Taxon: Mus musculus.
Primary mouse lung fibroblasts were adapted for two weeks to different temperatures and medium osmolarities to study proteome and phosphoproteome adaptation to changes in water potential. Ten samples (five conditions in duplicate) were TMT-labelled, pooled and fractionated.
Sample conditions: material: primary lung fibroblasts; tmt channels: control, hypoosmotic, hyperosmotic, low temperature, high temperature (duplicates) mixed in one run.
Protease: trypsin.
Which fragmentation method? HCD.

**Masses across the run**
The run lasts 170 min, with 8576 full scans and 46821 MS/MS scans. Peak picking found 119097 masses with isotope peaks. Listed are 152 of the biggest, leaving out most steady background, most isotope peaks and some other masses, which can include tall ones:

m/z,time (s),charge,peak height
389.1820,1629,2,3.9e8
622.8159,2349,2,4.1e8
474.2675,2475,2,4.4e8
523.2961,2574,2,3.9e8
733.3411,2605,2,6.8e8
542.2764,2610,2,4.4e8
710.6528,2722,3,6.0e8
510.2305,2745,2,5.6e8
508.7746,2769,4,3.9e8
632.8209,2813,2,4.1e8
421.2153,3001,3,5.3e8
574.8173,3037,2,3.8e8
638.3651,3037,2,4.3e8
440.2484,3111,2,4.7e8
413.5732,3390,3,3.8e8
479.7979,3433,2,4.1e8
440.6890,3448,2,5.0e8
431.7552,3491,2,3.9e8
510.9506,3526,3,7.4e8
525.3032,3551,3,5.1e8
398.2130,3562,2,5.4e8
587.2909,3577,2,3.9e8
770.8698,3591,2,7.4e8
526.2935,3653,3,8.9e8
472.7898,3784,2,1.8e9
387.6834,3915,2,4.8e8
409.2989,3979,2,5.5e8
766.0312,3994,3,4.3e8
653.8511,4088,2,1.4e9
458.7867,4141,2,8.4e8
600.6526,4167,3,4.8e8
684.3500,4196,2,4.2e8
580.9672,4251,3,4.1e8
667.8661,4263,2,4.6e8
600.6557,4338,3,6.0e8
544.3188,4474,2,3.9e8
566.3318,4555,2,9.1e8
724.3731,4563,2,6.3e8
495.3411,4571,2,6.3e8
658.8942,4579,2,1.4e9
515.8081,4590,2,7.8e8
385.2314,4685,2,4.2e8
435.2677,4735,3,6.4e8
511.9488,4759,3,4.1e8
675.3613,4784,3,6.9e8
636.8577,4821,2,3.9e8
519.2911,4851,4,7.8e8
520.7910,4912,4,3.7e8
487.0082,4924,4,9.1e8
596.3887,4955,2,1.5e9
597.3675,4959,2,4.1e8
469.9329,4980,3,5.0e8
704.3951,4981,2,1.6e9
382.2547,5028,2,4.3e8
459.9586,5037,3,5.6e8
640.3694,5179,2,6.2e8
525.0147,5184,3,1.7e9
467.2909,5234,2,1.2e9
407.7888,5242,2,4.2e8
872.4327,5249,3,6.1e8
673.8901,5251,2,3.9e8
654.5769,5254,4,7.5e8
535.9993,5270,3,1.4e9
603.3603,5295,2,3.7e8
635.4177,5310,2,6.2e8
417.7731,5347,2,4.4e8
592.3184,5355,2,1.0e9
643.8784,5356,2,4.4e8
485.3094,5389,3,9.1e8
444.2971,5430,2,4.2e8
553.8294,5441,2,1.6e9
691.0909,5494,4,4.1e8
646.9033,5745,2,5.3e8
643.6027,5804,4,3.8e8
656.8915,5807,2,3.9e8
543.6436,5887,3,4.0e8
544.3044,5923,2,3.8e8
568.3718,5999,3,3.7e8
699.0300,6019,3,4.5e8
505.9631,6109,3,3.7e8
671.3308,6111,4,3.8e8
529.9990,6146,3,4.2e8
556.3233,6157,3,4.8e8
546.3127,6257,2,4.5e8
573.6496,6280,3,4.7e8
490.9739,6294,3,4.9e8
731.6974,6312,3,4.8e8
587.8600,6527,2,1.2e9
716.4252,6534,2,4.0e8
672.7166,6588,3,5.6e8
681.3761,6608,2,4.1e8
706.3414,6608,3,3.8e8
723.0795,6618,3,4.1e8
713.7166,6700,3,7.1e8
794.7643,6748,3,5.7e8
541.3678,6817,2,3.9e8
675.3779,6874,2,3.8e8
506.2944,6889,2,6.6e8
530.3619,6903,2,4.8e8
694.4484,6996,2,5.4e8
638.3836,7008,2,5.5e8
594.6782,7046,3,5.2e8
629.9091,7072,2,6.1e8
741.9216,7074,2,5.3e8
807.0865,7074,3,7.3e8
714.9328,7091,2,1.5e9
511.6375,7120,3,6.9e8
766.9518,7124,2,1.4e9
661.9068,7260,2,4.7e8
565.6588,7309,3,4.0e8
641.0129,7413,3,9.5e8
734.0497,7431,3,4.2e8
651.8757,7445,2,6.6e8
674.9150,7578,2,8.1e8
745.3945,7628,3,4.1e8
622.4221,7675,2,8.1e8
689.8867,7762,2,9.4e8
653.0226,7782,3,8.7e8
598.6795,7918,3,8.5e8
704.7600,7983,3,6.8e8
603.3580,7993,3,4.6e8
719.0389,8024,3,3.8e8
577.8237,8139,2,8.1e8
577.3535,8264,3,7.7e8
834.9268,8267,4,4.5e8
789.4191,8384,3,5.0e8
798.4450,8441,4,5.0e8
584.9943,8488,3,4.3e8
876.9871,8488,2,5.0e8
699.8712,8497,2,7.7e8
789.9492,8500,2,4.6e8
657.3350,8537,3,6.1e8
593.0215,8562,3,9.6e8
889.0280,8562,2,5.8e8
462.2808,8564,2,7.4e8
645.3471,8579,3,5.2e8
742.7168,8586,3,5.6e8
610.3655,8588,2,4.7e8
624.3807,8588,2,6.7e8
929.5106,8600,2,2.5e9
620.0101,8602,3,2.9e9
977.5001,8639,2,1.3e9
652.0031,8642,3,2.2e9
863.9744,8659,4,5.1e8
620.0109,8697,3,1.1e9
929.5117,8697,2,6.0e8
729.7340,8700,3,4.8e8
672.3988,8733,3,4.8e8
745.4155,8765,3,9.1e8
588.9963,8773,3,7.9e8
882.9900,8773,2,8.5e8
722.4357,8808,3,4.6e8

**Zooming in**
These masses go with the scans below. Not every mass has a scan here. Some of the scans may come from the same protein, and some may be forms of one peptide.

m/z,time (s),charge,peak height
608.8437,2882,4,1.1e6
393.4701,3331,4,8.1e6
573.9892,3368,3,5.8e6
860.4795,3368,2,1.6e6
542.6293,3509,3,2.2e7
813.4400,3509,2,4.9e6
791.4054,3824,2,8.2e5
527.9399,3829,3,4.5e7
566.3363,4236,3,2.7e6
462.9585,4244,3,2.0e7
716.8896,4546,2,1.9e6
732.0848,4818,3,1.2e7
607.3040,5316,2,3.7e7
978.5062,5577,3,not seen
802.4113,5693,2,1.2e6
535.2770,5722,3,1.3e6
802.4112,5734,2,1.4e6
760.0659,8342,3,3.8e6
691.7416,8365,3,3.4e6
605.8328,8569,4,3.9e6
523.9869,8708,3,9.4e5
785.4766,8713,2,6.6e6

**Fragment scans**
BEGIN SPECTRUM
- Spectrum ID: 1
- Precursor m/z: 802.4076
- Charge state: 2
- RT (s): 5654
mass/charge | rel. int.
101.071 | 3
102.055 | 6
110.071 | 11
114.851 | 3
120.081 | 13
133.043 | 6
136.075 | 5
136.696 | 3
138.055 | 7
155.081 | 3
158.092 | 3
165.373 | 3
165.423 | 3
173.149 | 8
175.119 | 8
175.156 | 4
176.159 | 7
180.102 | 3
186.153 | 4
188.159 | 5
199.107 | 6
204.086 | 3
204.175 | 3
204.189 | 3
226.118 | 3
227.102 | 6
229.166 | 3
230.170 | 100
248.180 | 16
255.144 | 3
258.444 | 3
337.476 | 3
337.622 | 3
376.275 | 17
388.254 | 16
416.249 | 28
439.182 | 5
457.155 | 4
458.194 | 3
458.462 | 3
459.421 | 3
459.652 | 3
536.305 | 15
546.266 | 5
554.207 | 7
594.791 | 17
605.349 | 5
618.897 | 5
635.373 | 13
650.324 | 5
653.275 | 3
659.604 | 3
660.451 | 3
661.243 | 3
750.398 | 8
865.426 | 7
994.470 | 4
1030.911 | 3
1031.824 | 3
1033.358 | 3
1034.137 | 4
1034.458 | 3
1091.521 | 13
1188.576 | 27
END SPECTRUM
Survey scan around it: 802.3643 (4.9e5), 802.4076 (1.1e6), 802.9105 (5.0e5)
Best hit: (tmt)-WPPEDDVC(cam)K(tmt)
Posterior probability: 0.90
Runners-up: none
Protein: LIM domain and actin-binding protein 1 (Lima1, Q9ERG0)
Identified fragments: 230.170 intact tag, 416.249 b1, 1188.576 y8, 594.791 y8(2+), 376.275 y1, 388.254 a1, 536.305 y2, 1091.521 y7, 635.373 y3, 750.398 y4, 554.207 int(PPEDD), 865.426 y5, 102.055 imm E, 133.043 imm C(cam), 439.182 int(PPED), 546.266 y7(2+), 994.470 y6, 457.155 int(PEDD), 653.275 int(PPEDDV)

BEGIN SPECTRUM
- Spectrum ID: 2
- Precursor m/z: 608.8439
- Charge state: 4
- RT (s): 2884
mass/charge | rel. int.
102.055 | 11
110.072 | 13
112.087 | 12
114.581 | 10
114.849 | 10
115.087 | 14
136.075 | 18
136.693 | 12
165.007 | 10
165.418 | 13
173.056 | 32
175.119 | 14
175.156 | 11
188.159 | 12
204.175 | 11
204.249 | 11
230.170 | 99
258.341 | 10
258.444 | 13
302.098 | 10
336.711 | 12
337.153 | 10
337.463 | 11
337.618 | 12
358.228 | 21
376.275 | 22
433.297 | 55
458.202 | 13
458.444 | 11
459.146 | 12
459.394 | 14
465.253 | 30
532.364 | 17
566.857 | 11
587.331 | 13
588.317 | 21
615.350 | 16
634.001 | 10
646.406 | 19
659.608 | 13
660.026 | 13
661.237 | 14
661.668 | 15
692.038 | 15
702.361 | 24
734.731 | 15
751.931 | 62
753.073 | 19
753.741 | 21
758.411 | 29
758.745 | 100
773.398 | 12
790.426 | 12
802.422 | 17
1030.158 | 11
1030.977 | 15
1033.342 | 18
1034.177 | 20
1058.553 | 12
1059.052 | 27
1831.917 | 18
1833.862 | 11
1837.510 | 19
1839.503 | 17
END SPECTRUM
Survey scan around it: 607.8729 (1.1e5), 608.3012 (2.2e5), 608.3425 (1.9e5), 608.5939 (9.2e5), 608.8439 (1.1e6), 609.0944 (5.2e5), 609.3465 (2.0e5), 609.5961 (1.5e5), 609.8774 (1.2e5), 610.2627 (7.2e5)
Best hit: (tmt)-QTENARPSGEK(tmt)ENVGK(tmt) isolated at M+1
Posterior probability: 0.99
Runners-up: none
Protein: LIM domain and actin-binding protein 1 (Lima1, Q9ERG0)
Identified fragments: 230.170 intact tag, 751.931 y10(2+), 433.297 y2, 465.253 b6(2+), 702.361 b4, 376.275 y1, 588.317 b3, 358.228 b1, 646.406 y4, 532.364 y3, 615.350 y13(3+), 773.398 b5, 112.087 imm R-17, 566.857 y6(2+), 102.055 imm E, 634.001 b13(3+)

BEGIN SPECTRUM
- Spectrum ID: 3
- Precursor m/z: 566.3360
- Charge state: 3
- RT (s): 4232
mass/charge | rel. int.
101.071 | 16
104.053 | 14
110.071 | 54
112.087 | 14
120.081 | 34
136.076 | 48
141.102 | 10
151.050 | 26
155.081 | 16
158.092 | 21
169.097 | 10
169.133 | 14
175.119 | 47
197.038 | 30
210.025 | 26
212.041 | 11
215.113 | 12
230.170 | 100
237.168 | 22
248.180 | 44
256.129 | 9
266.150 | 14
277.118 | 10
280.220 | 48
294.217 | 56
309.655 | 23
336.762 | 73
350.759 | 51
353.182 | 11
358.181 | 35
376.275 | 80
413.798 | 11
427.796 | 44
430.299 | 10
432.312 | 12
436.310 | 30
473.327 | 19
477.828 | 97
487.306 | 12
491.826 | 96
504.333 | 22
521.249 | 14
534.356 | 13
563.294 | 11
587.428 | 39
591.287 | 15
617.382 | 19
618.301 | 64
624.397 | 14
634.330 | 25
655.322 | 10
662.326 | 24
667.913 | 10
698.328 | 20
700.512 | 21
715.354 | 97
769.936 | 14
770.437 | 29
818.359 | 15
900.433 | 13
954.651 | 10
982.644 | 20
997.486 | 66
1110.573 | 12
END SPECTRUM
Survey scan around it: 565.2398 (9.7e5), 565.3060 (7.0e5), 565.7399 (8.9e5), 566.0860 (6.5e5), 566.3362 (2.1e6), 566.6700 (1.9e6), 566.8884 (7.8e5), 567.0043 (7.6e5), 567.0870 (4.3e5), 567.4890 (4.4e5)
Best hit: (tmt)-K(tmt)LPGQPPASMGR
Posterior probability: 0.99
Runners-up: none
Protein: Rab GDP dissociation inhibitor beta (Gdi2, Q61598)
Identified fragments: 230.170 intact tag, 715.354 y7, 491.826 b5(2+), 997.486 y10, 618.301 y6, 294.217 b1(2+), 350.759 b2(2+), 175.119 y1, 427.796 b4(2+), 587.428 b1, 358.181 y7(2+), 309.655 y6(2+), 700.512 b2, 158.092 y1-17, 698.328 y7-17, 982.644 b5, 155.081 int(PG), 101.071 imm Q, 624.397 b8(2+), 266.150 int(PPA), 104.053 imm M, 112.087 imm R-17, 521.249 y5, 900.433 y9, 215.113 y2-17, 1110.573 y11, 353.182 int(PPAS), 667.913 b9(2+), 141.102 int(PA-28), 954.651 a5, 169.097 int(PA), 256.129 int(PAS)

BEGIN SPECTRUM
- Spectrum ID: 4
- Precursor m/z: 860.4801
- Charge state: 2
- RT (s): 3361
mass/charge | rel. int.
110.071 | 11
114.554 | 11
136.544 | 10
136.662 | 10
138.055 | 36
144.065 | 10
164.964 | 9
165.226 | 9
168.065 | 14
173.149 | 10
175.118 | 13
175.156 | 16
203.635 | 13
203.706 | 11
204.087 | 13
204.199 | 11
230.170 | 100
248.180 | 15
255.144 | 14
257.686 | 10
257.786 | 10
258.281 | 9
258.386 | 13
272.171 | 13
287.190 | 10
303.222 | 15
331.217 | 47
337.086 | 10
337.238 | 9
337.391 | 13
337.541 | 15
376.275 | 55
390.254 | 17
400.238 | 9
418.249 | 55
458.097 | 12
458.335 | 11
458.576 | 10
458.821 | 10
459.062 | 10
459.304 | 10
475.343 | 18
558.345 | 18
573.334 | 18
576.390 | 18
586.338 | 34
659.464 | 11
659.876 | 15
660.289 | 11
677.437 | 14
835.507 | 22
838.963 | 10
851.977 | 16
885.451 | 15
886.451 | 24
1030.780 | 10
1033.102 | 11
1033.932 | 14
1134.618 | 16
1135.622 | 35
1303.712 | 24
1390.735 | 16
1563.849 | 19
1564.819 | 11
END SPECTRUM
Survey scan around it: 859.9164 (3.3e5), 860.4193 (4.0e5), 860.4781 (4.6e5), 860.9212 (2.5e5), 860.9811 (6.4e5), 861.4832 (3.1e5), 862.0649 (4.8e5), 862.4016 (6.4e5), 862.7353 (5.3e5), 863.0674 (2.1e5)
Best hit: (tmt)-TSPAPSDSATTVK(tmt)
Posterior probability: 0.99
Runners-up: none
Protein: Cytospin-B (Specc1, Q5SXY1)
Identified fragments: 230.170 intact tag, 418.249 b2, 376.275 y1, 331.217 b1, 586.338 b4, 835.507 y6, 576.390 y3, 475.343 y2, 558.345 a4, 390.254 a2, 1134.618 y9, 303.222 a1, 885.451 b7, 677.437 y4, 400.238 b2-18

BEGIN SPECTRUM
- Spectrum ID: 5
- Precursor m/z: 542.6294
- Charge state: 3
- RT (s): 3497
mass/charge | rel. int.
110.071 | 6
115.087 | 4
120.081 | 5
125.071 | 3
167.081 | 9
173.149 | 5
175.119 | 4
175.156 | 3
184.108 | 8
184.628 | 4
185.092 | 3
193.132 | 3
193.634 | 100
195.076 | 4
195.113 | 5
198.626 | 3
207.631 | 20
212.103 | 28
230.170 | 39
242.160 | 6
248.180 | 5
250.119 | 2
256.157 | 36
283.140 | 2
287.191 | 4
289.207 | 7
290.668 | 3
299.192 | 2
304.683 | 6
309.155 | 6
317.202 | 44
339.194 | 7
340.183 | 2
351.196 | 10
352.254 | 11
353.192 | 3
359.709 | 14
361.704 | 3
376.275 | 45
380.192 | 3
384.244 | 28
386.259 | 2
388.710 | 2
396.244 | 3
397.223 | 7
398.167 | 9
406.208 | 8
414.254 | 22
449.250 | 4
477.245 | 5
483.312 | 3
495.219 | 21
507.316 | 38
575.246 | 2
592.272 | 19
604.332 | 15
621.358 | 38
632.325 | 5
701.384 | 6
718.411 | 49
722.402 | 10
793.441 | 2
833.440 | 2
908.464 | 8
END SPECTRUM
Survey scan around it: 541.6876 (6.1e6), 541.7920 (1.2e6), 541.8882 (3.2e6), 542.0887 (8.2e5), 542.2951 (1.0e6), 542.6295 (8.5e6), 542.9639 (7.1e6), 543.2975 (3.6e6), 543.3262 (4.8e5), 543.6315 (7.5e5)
Best hit: (tmt)-SPPPNADPNMK(tmt)
Posterior probability: 0.99
Runners-up: none
Protein: Far upstream element-binding protein 1 (Fubp1, Q91WJ8)
Identified fragments: 718.411 y4, 376.275 y1, 317.202 b1, 230.170 intact tag, 621.358 y3, 507.316 y2, 212.103 int(PN), 414.254 b2, 495.219 int(PPNAD), 592.272 int(PPPNAD), 604.332 y3-17, 359.709 y4(2+), 722.402 b5, 351.196 y4-17(2+), 398.167 int(PNAD), 184.108 int(PN-28), 406.208 int(PPPN), 908.464 b7, 289.207 a1, 701.384 y4-17, 309.155 int(PPN), 195.113 int(PP), 477.245 int(PPPNA), 483.312 a3, 380.192 int(PPNA), 396.244 b2-18, 833.440 y5, 283.140 int(PNA), 386.259 a2, 793.441 b6

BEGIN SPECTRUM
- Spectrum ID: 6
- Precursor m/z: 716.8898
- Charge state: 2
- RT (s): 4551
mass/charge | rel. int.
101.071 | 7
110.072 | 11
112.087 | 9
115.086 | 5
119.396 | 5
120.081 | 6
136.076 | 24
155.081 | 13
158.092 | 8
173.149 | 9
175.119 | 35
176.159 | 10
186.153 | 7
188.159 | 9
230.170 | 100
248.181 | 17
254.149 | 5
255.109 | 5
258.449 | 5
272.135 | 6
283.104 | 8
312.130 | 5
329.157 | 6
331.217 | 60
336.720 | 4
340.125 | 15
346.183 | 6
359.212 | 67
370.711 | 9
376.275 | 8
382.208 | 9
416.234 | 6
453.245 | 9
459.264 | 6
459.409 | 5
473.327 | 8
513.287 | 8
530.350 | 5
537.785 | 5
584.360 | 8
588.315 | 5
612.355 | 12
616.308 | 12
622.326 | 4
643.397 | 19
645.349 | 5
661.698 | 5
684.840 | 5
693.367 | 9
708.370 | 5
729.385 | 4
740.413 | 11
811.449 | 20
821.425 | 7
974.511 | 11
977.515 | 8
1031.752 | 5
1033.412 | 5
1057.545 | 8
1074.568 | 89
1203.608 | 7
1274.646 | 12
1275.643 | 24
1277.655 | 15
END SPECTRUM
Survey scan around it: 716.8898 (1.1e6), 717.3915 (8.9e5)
Best hit: (tmt)-EPGVQAYIGNR
Posterior probability: 0.99
Runners-up: none
Protein: Isoform 2 of Phosphatidylinositol 4-kinase beta (Pi4kb, Q8BKC8-2) (or a close relative)
Identified fragments: 230.170 intact tag, 1074.568 y10, 359.212 b1, 331.217 a1, 175.119 y1, 136.076 imm Y, 811.449 b6, 155.081 int(PG), 612.355 b4, 616.308 int(PGVQAY), 740.413 b5, 974.511 b7, 382.208 int(PGVQ), 693.367 y6, 453.245 int(PGVQA), 112.087 imm R-17, 158.092 y1-17, 977.515 y9, 1057.545 y10-17, 584.360 a4, 513.287 b3, 101.071 imm Q, 821.425 y7, 272.135 y2-17, 459.264 y4, 346.183 y3, 329.157 y3-17, 254.149 int(PGV), 708.370 prec-17(2+), 537.785 y10(2+), 622.326 y5

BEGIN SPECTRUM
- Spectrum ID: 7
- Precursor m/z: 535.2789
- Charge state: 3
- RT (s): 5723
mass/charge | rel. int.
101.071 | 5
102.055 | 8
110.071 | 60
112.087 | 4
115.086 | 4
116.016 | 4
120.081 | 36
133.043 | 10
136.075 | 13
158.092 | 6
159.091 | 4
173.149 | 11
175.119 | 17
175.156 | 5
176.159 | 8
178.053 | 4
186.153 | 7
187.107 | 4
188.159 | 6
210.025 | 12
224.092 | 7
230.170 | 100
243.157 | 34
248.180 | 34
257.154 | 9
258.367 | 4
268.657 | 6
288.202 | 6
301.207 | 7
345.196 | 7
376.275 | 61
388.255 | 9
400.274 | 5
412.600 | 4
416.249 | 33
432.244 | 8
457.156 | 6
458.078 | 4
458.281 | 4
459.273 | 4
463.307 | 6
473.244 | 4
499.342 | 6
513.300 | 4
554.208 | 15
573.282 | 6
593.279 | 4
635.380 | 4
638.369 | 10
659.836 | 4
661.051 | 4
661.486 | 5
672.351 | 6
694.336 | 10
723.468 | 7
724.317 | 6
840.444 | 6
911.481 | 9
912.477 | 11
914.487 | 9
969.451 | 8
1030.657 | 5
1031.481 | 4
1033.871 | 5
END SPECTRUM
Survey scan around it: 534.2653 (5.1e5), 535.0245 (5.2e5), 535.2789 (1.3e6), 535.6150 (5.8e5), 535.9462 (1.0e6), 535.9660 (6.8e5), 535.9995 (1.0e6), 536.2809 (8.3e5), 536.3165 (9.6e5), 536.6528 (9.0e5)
Same neutral mass as scan 1, at another charge. Shared peaks include that scan's b1, y1 and y3.
Best hit: (tmt)-WPPEDDVC(cam)K(tmt)
Posterior probability: 0.98
Runners-up: none
Protein: LIM domain and actin-binding protein 1 (Lima1, Q9ERG0)
Identified fragments: 230.170 intact tag, 376.275 y1, 416.249 b1, 133.043 imm C(cam), 388.255 a1, 969.451 b6, 102.055 imm E, 268.657 y2(2+), 635.380 y3, 513.300 b2, 159.091 imm W

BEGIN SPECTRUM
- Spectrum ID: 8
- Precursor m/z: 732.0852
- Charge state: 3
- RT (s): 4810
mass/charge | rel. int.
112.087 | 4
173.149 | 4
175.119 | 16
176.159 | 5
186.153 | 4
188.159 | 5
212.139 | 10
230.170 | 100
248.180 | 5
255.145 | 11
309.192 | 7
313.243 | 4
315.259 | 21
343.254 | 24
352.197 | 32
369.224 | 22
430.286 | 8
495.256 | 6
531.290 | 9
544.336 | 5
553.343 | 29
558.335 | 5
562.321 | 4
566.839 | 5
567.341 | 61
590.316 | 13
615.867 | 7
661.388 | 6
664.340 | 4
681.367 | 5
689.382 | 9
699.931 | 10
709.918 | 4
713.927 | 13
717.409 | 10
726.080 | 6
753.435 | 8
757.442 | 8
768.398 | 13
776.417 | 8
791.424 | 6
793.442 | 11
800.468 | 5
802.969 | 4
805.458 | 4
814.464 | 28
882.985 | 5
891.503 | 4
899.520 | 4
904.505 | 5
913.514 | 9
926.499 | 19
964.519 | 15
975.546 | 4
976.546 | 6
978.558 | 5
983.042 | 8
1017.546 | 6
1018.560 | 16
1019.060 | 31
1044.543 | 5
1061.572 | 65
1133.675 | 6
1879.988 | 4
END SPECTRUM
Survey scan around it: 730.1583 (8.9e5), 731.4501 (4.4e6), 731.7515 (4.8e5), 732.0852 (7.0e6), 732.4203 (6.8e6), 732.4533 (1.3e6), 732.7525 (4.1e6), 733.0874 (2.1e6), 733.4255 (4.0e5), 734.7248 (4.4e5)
Best hit: (tmt)-ISC(cam)VSK(tmt)PPVSNPTPPR
Posterior probability: 0.99
Runners-up: none
Protein: Dual specificity mitogen-activated protein kinase kinase 3 (Map2k3, O09110)
Identified fragments: 230.170 intact tag, 1061.572 y10, 567.341 b6(2+), 352.197 y3-17, 814.464 b11(2+), 343.254 b1, 369.224 y3, 315.259 a1, 926.499 y15(2+), 175.119 y1, 964.519 y9, 713.927 b9(2+), 768.398 y7, 590.316 b3, 255.145 y2-17, 689.382 b4, 913.514 b13(2+), 531.290 y10(2+), 430.286 b2, 753.435 y12(2+), 776.417 b5, 757.442 b10(2+), 615.867 b7(2+), 661.388 a4, 1133.675 b6, 726.080 prec-18(3+), 495.256 int(PPVSN), 904.505 b13-18(2+), 1044.543 y10-17, 558.335 b6-18(2+), 681.367 y6, 882.985 y14(2+), 709.918 y11(2+), 562.321 a3, 805.458 b11-18(2+), 802.969 y13(2+), 664.340 y6-17, 112.087 imm R-17

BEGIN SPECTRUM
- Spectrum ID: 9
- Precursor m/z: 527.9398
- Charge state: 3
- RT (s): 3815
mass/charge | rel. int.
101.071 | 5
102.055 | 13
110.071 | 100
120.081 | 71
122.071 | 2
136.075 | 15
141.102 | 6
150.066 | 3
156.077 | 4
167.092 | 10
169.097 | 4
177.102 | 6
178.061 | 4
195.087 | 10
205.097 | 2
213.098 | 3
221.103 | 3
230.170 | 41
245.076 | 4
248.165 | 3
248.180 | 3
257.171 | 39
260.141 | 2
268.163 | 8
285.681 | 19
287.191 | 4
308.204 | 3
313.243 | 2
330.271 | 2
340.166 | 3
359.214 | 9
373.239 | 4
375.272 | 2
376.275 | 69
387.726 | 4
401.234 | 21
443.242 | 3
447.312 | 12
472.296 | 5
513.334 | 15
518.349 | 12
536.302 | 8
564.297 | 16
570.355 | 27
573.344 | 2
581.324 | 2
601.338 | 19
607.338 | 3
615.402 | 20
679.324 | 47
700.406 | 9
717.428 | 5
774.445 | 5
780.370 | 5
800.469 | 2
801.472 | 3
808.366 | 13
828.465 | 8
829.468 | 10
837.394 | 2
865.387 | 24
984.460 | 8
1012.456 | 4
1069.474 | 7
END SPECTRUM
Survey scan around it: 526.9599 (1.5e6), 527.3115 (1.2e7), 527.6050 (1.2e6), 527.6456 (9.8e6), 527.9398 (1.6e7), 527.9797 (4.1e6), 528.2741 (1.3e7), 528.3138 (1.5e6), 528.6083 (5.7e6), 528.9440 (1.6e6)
Best hit: (tmt)-GNYDEGFGHK(tmt)
Posterior probability: 0.99
Runners-up: none
Protein: LIM domain and actin-binding protein 1 (Lima1, Q9ERG0) (or a close relative)
Identified fragments: 110.071 imm H, 120.081 imm F, 376.275 y1, 679.324 b4, 230.170 intact tag, 257.171 y2(2+), 570.355 y3, 865.387 b6, 401.234 b2, 285.681 y3(2+), 564.297 b3, 513.334 y2, 136.075 imm Y, 808.366 b5, 102.055 imm E, 195.087 int(GH), 167.092 int(GH-28), 359.214 y4(2+), 984.460 a7, 536.302 a3, 1069.474 b8, 177.102 int(GF-28), 717.428 y4, 780.370 a5, 774.445 y5, 1012.456 b7, 287.191 b1, 387.726 y5(2+), 373.239 a2, 245.076 int(DE), 443.242 y6-18(2+), 837.394 a6, 205.097 int(GF)

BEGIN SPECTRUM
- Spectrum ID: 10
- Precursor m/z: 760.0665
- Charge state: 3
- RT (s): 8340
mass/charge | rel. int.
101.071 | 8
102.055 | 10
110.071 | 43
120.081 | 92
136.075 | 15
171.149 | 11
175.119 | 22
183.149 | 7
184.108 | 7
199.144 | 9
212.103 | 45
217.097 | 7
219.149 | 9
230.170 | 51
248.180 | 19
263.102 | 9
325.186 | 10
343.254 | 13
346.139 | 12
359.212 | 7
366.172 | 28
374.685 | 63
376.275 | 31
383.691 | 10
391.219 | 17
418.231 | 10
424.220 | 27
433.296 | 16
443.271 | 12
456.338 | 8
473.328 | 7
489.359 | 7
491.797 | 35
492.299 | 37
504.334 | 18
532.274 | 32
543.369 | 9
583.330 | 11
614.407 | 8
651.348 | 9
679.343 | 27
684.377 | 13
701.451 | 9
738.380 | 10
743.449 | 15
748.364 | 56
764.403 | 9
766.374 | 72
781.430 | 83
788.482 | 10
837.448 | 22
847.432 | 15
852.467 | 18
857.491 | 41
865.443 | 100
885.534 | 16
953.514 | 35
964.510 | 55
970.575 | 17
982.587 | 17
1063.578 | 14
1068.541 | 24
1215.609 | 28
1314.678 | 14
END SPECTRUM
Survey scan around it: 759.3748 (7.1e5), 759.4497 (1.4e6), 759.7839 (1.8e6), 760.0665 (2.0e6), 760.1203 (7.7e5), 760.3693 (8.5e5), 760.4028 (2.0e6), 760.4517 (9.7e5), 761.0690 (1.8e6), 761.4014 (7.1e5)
Best hit: (tmt)-GMNFSVVVFDTAPTGHTLR
Posterior probability: 0.99
Runners-up: none
Protein: ATPase GET3 (Get3, O54984)
Identified fragments: 865.443 b6, 120.081 imm F, 781.430 y7, 766.374 b5, 748.364 b5-18, 964.510 b7, 230.170 intact tag, 110.071 imm H, 953.514 y9, 532.274 b3, 1215.609 y11, 679.343 b4, 1068.541 y10, 175.119 y1, 837.448 a6, 852.467 y8, 391.219 y7(2+), 847.432 b6-18, 1063.578 b8, 1314.678 y12, 684.377 y6, 583.330 y5, 171.149 int(VV-28), 738.380 a5, 418.231 b2, 263.102 int(FD), 651.348 a4, 764.403 y7-17, 199.144 int(VV)
Likely also present: (tmt)-ILSAENIPNLPPGGGLAGK(tmt) (3+, m/z 759.45): 376.275 y1, 433.296 y2, 456.338 b2, 504.334 y3, 543.369 b3, 614.407 b4, 743.449 b5, 788.482 y7, 857.491 b6, 885.534 y8, 970.575 b7, 982.587 y9

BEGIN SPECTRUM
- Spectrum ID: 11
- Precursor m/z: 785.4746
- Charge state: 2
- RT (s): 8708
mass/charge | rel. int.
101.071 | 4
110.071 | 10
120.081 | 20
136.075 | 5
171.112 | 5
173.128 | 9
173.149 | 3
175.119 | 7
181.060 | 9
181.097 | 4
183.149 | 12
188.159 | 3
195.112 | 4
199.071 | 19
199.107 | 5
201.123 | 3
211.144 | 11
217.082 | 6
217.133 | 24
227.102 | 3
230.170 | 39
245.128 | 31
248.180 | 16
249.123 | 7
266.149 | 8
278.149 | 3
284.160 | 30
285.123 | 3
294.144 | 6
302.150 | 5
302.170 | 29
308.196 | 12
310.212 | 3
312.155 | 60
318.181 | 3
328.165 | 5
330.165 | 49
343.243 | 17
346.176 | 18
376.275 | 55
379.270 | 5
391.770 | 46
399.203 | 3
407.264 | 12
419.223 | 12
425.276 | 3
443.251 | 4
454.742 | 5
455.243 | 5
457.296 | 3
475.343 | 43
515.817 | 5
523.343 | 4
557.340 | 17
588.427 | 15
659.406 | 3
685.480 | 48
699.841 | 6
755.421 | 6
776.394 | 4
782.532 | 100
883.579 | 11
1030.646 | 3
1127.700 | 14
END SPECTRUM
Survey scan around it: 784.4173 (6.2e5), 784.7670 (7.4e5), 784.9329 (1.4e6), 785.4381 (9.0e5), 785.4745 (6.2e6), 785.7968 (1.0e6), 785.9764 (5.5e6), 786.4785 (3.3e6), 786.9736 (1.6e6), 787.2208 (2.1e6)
Best hit: (ac)-SSILPFTPPIVK(tmt)
Posterior probability: 0.99
Runners-up: none
Protein: Mothers against decapentaplegic homolog 3 (Smad3, Q8BUN5)
Identified fragments: 782.532 y5, 312.155 b3-18, 376.275 y1, 330.165 b3, 685.480 y4, 475.343 y2, 230.170 intact tag, 245.128 int(PF), 302.170 a3, 217.133 int(PF-28), 120.081 imm F, 199.071 b2-18, 346.176 int(PFT), 588.427 y3, 1127.700 y8, 407.264 int(PPIV), 183.149 int(LP-28), 308.196 int(PPI), 883.579 y6, 211.144 int(LP), 173.128 int(SI-28), 249.123 int(FT), 217.082 b2, 171.112 int(TP-28), 328.165 int(PFT-18), 199.107 int(TP), 443.251 b4, 195.112 int(PP), 181.097 int(TP-18), 201.123 int(SI), 1030.646 y7, 310.212 int(PIV)

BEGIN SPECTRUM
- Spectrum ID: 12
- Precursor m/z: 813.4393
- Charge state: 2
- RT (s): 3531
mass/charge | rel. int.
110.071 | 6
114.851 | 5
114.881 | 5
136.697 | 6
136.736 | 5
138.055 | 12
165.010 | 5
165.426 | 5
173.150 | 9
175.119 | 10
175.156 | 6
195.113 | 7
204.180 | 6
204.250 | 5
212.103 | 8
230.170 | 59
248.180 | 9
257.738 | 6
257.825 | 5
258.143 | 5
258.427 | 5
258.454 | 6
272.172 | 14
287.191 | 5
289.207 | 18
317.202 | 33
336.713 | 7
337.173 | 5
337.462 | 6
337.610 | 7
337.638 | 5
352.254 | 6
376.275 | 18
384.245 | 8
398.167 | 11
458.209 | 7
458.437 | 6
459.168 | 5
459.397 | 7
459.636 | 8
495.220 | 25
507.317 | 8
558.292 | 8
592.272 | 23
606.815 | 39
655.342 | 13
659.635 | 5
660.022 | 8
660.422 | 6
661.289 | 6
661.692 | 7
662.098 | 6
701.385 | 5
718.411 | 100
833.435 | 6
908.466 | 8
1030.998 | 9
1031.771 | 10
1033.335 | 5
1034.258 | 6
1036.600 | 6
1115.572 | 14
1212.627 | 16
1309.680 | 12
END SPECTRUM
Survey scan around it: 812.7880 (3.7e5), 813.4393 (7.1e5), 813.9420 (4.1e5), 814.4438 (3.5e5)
Same neutral mass as scan 5, at another charge. Recurring here: that scan's b1, b7, y1, y2, y4 and y5.
Best hit: (tmt)-SPPPNADPNMK(tmt)
Posterior probability: 0.99
Runners-up: none
Protein: Far upstream element-binding protein 1 (Fubp1, Q91WJ8)
Identified fragments: 718.411 y4, 230.170 intact tag, 606.815 y9(2+), 317.202 b1, 495.220 int(PPNAD), 592.272 int(PPPNAD), 289.207 a1, 376.275 y1, 1212.627 y9, 1115.572 y8, 655.342 y10(2+), 1309.680 y10, 398.167 int(PNAD), 507.317 y2, 908.466 b7, 558.292 y8(2+), 212.103 int(PN), 195.113 int(PP), 833.435 y5, 701.385 y4-17

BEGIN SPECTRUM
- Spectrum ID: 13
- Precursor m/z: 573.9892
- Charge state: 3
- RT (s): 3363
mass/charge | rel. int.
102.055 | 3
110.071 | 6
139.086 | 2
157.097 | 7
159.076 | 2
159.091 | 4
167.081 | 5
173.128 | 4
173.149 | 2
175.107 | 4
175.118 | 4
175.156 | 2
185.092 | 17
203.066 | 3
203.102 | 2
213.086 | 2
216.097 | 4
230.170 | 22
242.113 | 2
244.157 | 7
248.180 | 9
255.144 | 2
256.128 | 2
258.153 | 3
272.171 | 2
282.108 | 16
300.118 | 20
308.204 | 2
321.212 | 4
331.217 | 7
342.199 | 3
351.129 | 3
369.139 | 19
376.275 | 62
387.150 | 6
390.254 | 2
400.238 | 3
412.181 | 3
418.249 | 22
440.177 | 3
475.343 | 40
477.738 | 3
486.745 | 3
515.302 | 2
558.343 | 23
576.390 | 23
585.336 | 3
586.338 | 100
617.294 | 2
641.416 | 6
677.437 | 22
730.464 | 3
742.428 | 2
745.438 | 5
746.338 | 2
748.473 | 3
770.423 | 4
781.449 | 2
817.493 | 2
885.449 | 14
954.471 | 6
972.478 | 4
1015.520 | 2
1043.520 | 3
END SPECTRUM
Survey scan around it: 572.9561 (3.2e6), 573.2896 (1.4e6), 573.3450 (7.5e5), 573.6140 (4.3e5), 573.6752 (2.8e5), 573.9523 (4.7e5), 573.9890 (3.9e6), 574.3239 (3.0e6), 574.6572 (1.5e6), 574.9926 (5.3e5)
Same neutral mass as scan 4, at another charge and at about the same time. The peaks in common include that scan's b1, b2, b4, b7, y1, y2, y3 and y4.
Best hit: (tmt)-TSPAPSDSATTVK(tmt)
Posterior probability: 0.99
Runners-up: none
Protein: Cytospin-B (Specc1, Q5SXY1)
Identified fragments: 586.338 b4, 376.275 y1, 475.343 y2, 576.390 y3, 558.343 a4, 677.437 y4, 230.170 intact tag, 418.249 b2, 300.118 int(PSD), 185.092 int(SP), 282.108 int(PSD-18), 885.449 b7, 157.097 int(SP-28), 331.217 b1, 387.150 int(PSDS), 954.471 b8-18, 167.081 int(SP-18), 972.478 b8, 770.423 b6, 175.107 int(TT-28), 400.238 b2-18, 748.473 y5, 730.464 y5-18, 203.066 int(SD), 1043.520 b9, 203.102 int(TT), 515.302 b3, 159.076 int(SA), 742.428 a6, 390.254 a2, 817.493 y6-18, 1015.520 a9, 256.128 int(SPA)

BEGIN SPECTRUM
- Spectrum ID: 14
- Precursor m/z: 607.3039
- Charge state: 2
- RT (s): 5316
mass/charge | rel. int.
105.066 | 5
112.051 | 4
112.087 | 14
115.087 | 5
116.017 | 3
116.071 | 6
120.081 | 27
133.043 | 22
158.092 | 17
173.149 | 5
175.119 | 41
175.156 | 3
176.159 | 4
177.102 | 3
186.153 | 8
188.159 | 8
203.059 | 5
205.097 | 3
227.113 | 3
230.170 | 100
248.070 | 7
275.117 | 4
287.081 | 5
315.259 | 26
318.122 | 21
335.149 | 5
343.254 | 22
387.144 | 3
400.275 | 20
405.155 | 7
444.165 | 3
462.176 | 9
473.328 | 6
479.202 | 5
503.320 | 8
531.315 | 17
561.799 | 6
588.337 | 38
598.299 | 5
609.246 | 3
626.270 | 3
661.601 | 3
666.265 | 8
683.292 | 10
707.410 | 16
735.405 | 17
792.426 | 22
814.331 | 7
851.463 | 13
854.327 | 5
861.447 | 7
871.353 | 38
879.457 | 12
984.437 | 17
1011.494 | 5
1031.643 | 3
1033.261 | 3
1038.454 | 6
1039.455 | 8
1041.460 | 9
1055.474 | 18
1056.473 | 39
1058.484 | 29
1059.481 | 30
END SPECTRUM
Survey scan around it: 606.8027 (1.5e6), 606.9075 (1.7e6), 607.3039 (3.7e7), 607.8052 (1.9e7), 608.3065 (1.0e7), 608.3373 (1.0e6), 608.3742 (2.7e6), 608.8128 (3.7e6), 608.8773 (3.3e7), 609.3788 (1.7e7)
Best hit: (tmt)-LGMGFGSC(cam)R
Posterior probability: 0.99
Runners-up: none
Protein: ADP-ribosylation factor GTPase-activating protein 3 (Arfgap3, Q9D8S3)
Identified fragments: 230.170 intact tag, 175.119 y1, 588.337 b4, 871.353 y8, 120.081 imm F, 315.259 a1, 343.254 b1, 133.043 imm C(cam), 792.426 b6, 318.122 y2-17, 400.275 b2, 735.405 b5, 158.092 y1-17, 531.315 b3, 707.410 a5, 112.087 imm R-17, 851.463 a7, 879.457 b7, 683.292 y6, 462.176 y4-17, 503.320 a3, 666.265 y6-17, 248.070 int(SC(cam)), 814.331 y7, 861.447 b7-18, 405.155 y3-17, 598.299 prec-18(2+), 854.327 y8-17, 479.202 y4, 335.149 y2, 626.270 y5, 609.246 y5-17, 177.102 int(GF-28), 205.097 int(GF)

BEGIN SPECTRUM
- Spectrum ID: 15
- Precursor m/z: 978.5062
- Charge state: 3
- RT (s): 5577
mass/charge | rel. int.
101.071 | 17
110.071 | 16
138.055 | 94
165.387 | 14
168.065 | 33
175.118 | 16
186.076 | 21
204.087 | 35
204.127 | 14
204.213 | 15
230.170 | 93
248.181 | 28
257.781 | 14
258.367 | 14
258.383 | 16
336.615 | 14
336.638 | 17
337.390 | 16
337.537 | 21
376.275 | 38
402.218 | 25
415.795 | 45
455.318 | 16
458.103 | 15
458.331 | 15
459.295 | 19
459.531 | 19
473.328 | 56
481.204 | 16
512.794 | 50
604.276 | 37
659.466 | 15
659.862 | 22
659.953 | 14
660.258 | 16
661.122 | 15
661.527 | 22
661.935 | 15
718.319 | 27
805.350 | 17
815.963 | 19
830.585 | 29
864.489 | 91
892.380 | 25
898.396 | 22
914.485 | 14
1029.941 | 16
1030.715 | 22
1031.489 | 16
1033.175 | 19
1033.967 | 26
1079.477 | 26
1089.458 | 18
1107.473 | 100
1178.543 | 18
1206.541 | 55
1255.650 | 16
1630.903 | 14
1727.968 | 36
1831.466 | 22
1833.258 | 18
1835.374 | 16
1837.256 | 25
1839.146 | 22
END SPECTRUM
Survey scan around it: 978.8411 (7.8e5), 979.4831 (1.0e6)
Best hit: (tmt)-GDSDNSSSQVPPMLQDTDK(tmt)PK(tmt)
Posterior probability: 0.99
Runners-up: none
Protein: Protein LYRIC (Mtdh, Q80WJ7)
Identified fragments: 1107.473 b9, 230.170 intact tag, 864.489 y11(2+), 473.328 y2, 1206.541 b10, 415.795 y3(2+), 376.275 y1, 604.276 b4, 1727.968 y11, 830.585 y3, 718.319 b5, 1079.477 a9, 402.218 b2, 892.380 b7, 815.963 y10(2+), 1089.458 b9-18, 1178.543 a10, 805.350 b6, 101.071 imm Q, 455.318 y2-18

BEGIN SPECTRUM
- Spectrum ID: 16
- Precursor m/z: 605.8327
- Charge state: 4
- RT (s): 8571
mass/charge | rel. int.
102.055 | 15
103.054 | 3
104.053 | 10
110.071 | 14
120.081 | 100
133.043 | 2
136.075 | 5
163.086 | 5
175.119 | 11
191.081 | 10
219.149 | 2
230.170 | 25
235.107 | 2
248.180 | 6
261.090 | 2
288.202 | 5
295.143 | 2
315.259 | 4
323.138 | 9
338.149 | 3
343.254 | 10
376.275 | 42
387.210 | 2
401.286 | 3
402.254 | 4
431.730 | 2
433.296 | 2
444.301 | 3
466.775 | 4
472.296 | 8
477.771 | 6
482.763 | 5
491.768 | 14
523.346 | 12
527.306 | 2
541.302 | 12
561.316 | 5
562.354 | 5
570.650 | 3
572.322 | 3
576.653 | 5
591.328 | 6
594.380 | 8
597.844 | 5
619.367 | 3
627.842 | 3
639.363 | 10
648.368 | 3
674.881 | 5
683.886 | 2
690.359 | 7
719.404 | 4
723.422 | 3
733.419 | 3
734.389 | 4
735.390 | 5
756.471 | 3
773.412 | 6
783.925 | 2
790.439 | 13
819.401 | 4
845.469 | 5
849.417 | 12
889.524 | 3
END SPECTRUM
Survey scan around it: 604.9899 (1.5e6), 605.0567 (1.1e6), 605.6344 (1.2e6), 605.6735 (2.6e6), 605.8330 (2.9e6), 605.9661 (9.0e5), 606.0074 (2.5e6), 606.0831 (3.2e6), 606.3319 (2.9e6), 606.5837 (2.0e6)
Best hit: (tmt)-LPNFGSHVLTAAEMEAFK(tmt)
Posterior probability: 0.99
Runners-up: none
Protein: GTPase-activating protein and VPS9 domain-containing protein 1 (Gapvd1, Q6PAR5)
Identified fragments: 120.081 imm F, 376.275 y1, 230.170 intact tag, 102.055 imm E, 491.768 b7(2+), 110.071 imm H, 541.302 b8(2+), 523.346 y2, 343.254 b1, 104.053 imm M, 639.363 b10-18(2+), 594.380 y3, 845.469 b6, 597.844 b9(2+), 674.881 b11-18(2+), 482.763 b7-18(2+), 315.259 a1, 719.404 b12(2+), 648.368 b10(2+), 723.422 y4, 683.886 b11(2+), 261.090 int(EM), 783.925 b13(2+)
Likely also present: (tmt)-IEFDDFEEC(cam)LLR (3+, m/z 605.63): 175.119 y1, 288.202 y2, 401.286 y3, 472.296 b2, 561.316 y4, 619.367 b3, 690.359 y5, 734.389 b4, 819.401 y6, 849.417 b5

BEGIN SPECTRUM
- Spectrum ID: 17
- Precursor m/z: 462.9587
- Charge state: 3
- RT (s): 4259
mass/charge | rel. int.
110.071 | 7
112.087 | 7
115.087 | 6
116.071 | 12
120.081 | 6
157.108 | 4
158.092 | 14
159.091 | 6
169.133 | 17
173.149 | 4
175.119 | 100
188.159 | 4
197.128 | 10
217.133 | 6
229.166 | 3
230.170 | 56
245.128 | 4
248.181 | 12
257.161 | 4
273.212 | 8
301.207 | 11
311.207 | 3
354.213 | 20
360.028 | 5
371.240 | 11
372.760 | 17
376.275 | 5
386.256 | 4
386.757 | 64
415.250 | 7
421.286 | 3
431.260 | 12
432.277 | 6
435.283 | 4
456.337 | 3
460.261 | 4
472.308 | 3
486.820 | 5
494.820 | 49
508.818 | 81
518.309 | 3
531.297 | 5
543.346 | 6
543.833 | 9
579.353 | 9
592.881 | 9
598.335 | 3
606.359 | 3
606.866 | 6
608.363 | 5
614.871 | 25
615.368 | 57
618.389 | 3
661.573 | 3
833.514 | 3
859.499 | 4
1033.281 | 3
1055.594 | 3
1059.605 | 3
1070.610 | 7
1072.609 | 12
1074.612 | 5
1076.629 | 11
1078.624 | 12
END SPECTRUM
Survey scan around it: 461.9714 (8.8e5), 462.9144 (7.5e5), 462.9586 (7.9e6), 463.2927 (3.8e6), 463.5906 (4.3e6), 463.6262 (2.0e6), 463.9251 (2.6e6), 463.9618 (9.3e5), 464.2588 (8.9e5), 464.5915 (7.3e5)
Best hit: (tmt)-ANK(tmt)PFPVR
Posterior probability: 0.99
Runners-up: none
Protein: X-ray repair cross-complementing protein 6 (Xrcc6, P23475)
Identified fragments: 175.119 y1, 508.818 b5(2+), 386.757 b3(2+), 230.170 intact tag, 354.213 y3-17, 169.133 int(PV-28), 158.092 y1-17, 371.240 y3, 301.207 b1, 197.128 int(PV), 543.833 y7(2+), 273.212 a1, 415.250 b2, 112.087 imm R-17, 120.081 imm F, 217.133 int(PF-28), 245.128 int(PF), 157.108 y1-18, 435.283 b4(2+), 257.161 y2-17, 518.309 y4, 598.335 y5-17, 472.308 int(NK(tmt))

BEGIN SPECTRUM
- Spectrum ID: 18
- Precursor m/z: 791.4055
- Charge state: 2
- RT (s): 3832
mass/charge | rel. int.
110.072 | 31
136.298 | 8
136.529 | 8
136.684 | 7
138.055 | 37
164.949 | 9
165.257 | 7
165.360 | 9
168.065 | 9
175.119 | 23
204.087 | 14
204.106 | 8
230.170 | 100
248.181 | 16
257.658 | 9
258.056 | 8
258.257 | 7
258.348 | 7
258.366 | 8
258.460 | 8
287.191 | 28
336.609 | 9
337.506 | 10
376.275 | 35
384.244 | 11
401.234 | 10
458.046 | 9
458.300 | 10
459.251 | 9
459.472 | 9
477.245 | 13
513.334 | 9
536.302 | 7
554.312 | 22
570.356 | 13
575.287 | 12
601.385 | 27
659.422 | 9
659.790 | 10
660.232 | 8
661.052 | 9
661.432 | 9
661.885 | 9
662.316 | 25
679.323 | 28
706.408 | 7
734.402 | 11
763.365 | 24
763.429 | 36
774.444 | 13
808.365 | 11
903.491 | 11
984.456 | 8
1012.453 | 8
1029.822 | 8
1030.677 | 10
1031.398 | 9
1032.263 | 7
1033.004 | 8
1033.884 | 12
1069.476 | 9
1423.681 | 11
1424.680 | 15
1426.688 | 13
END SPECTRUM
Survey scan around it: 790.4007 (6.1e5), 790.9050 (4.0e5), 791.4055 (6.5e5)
Same neutral mass as scan 9, in a different charge state and at about the same time. Recurring here: scan 9's b4, b5, b7, b8, y1, y2, y3 and y5.
Best hit: (tmt)-GNYDEGFGHK(tmt)
Posterior probability: 0.99
Runners-up: none
Protein: LIM domain and actin-binding protein 1 (Lima1, Q9ERG0) (or a close relative)
Identified fragments: 230.170 intact tag, 376.275 y1, 110.072 imm H, 679.323 b4, 287.191 b1, 774.444 y5, 570.356 y3, 903.491 y6, 808.365 b5, 401.234 b2, 513.334 y2, 1069.476 b8, 1012.453 b7, 984.456 a7, 536.302 a3

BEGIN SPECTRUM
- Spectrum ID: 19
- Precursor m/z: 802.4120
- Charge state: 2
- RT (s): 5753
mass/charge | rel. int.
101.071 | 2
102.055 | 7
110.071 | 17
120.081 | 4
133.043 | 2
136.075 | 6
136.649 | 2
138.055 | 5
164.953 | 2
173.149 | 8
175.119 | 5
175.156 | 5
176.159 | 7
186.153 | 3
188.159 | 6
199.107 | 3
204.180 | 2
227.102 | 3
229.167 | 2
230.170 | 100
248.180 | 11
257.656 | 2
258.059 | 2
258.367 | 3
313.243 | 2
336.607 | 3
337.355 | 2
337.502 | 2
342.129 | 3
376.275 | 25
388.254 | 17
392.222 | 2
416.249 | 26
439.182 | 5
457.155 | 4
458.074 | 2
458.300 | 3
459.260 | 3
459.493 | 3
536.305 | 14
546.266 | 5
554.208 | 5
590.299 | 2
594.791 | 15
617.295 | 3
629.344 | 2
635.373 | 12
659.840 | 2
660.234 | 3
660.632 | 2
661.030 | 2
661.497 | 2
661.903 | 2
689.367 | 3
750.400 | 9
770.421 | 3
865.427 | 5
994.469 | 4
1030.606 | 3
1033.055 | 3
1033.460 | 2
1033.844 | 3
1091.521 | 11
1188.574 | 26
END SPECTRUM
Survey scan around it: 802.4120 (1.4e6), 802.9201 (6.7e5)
Same neutral mass as scan 7, in a different charge state and at about the same time. Shared peaks include scan 7's b1, y1 and y3.
Best hit: (tmt)-WPPEDDVC(cam)K(tmt)
Posterior probability: 0.99
Runners-up: none
Protein: LIM domain and actin-binding protein 1 (Lima1, Q9ERG0)
Identified fragments: 230.170 intact tag, 1188.574 y8, 416.249 b1, 376.275 y1, 388.254 a1, 594.791 y8(2+), 536.305 y2, 635.373 y3, 1091.521 y7, 750.400 y4, 102.055 imm E, 554.208 int(PPEDD), 865.427 y5, 546.266 y7(2+), 439.182 int(PPED), 994.469 y6, 457.155 int(PEDD), 342.129 int(PED), 133.043 imm C(cam)

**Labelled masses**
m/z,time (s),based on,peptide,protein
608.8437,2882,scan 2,(tmt)-QTENARPSGEK(tmt)ENVGK(tmt) isolated at M+1,Lima1
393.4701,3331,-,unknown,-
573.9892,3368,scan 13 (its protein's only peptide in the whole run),(tmt)-TSPAPSDSATTVK(tmt),Specc1 (rests on one peptide)
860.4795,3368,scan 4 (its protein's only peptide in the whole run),(tmt)-TSPAPSDSATTVK(tmt),Specc1 (rests on one peptide)
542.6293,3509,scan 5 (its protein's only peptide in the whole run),(tmt)-SPPPNADPNMK(tmt),Fubp1 (rests on one peptide)
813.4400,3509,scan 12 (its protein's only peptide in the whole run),(tmt)-SPPPNADPNMK(tmt),Fubp1 (rests on one peptide)
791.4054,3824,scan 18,(tmt)-GNYDEGFGHK(tmt),Lima1 (or a close relative)
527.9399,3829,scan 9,(tmt)-GNYDEGFGHK(tmt),Lima1 (or a close relative)
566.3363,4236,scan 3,(tmt)-K(tmt)LPGQPPASMGR,Gdi2
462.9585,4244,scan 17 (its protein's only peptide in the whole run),(tmt)-ANK(tmt)PFPVR,Xrcc6 (rests on one peptide)
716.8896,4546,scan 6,(tmt)-EPGVQAYIGNR,Pi4kb (or a close relative)
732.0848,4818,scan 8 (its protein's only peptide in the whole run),(tmt)-ISC(cam)VSK(tmt)PPVSNPTPPR,Map2k3 (rests on one peptide)
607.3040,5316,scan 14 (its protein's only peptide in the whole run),(tmt)-LGMGFGSC(cam)R,Arfgap3 (rests on one peptide)
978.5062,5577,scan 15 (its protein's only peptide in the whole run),(tmt)-GDSDNSSSQVPPMLQDTDK(tmt)PK(tmt),Mtdh (rests on one peptide)
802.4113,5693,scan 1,(tmt)-WPPEDDVC(cam)K(tmt),Lima1
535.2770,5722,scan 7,(tmt)-WPPEDDVC(cam)K(tmt),Lima1
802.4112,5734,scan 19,(tmt)-WPPEDDVC(cam)K(tmt),Lima1
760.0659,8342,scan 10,(tmt)-GMNFSVVVFDTAPTGHTLR,Get3
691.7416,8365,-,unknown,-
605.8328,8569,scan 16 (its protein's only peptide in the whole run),(tmt)-LPNFGSHVLTAAEMEAFK(tmt),Gapvd1 (rests on one peptide)
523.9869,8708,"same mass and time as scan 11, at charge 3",(ac)-SSILPFTPPIVK(tmt),Smad3
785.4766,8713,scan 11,(ac)-SSILPFTPPIVK(tmt),Smad3

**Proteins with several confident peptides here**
- Scans 1, 2, 7, 9, 18 and 19: 3 peptides of LIM domain and actin-binding protein 1 (Lima1, Q9ERG0). These scans cover residues 448-457, 554-562 and 634-649 of its 753 residues. 1 of the peptides could also come from a close relative.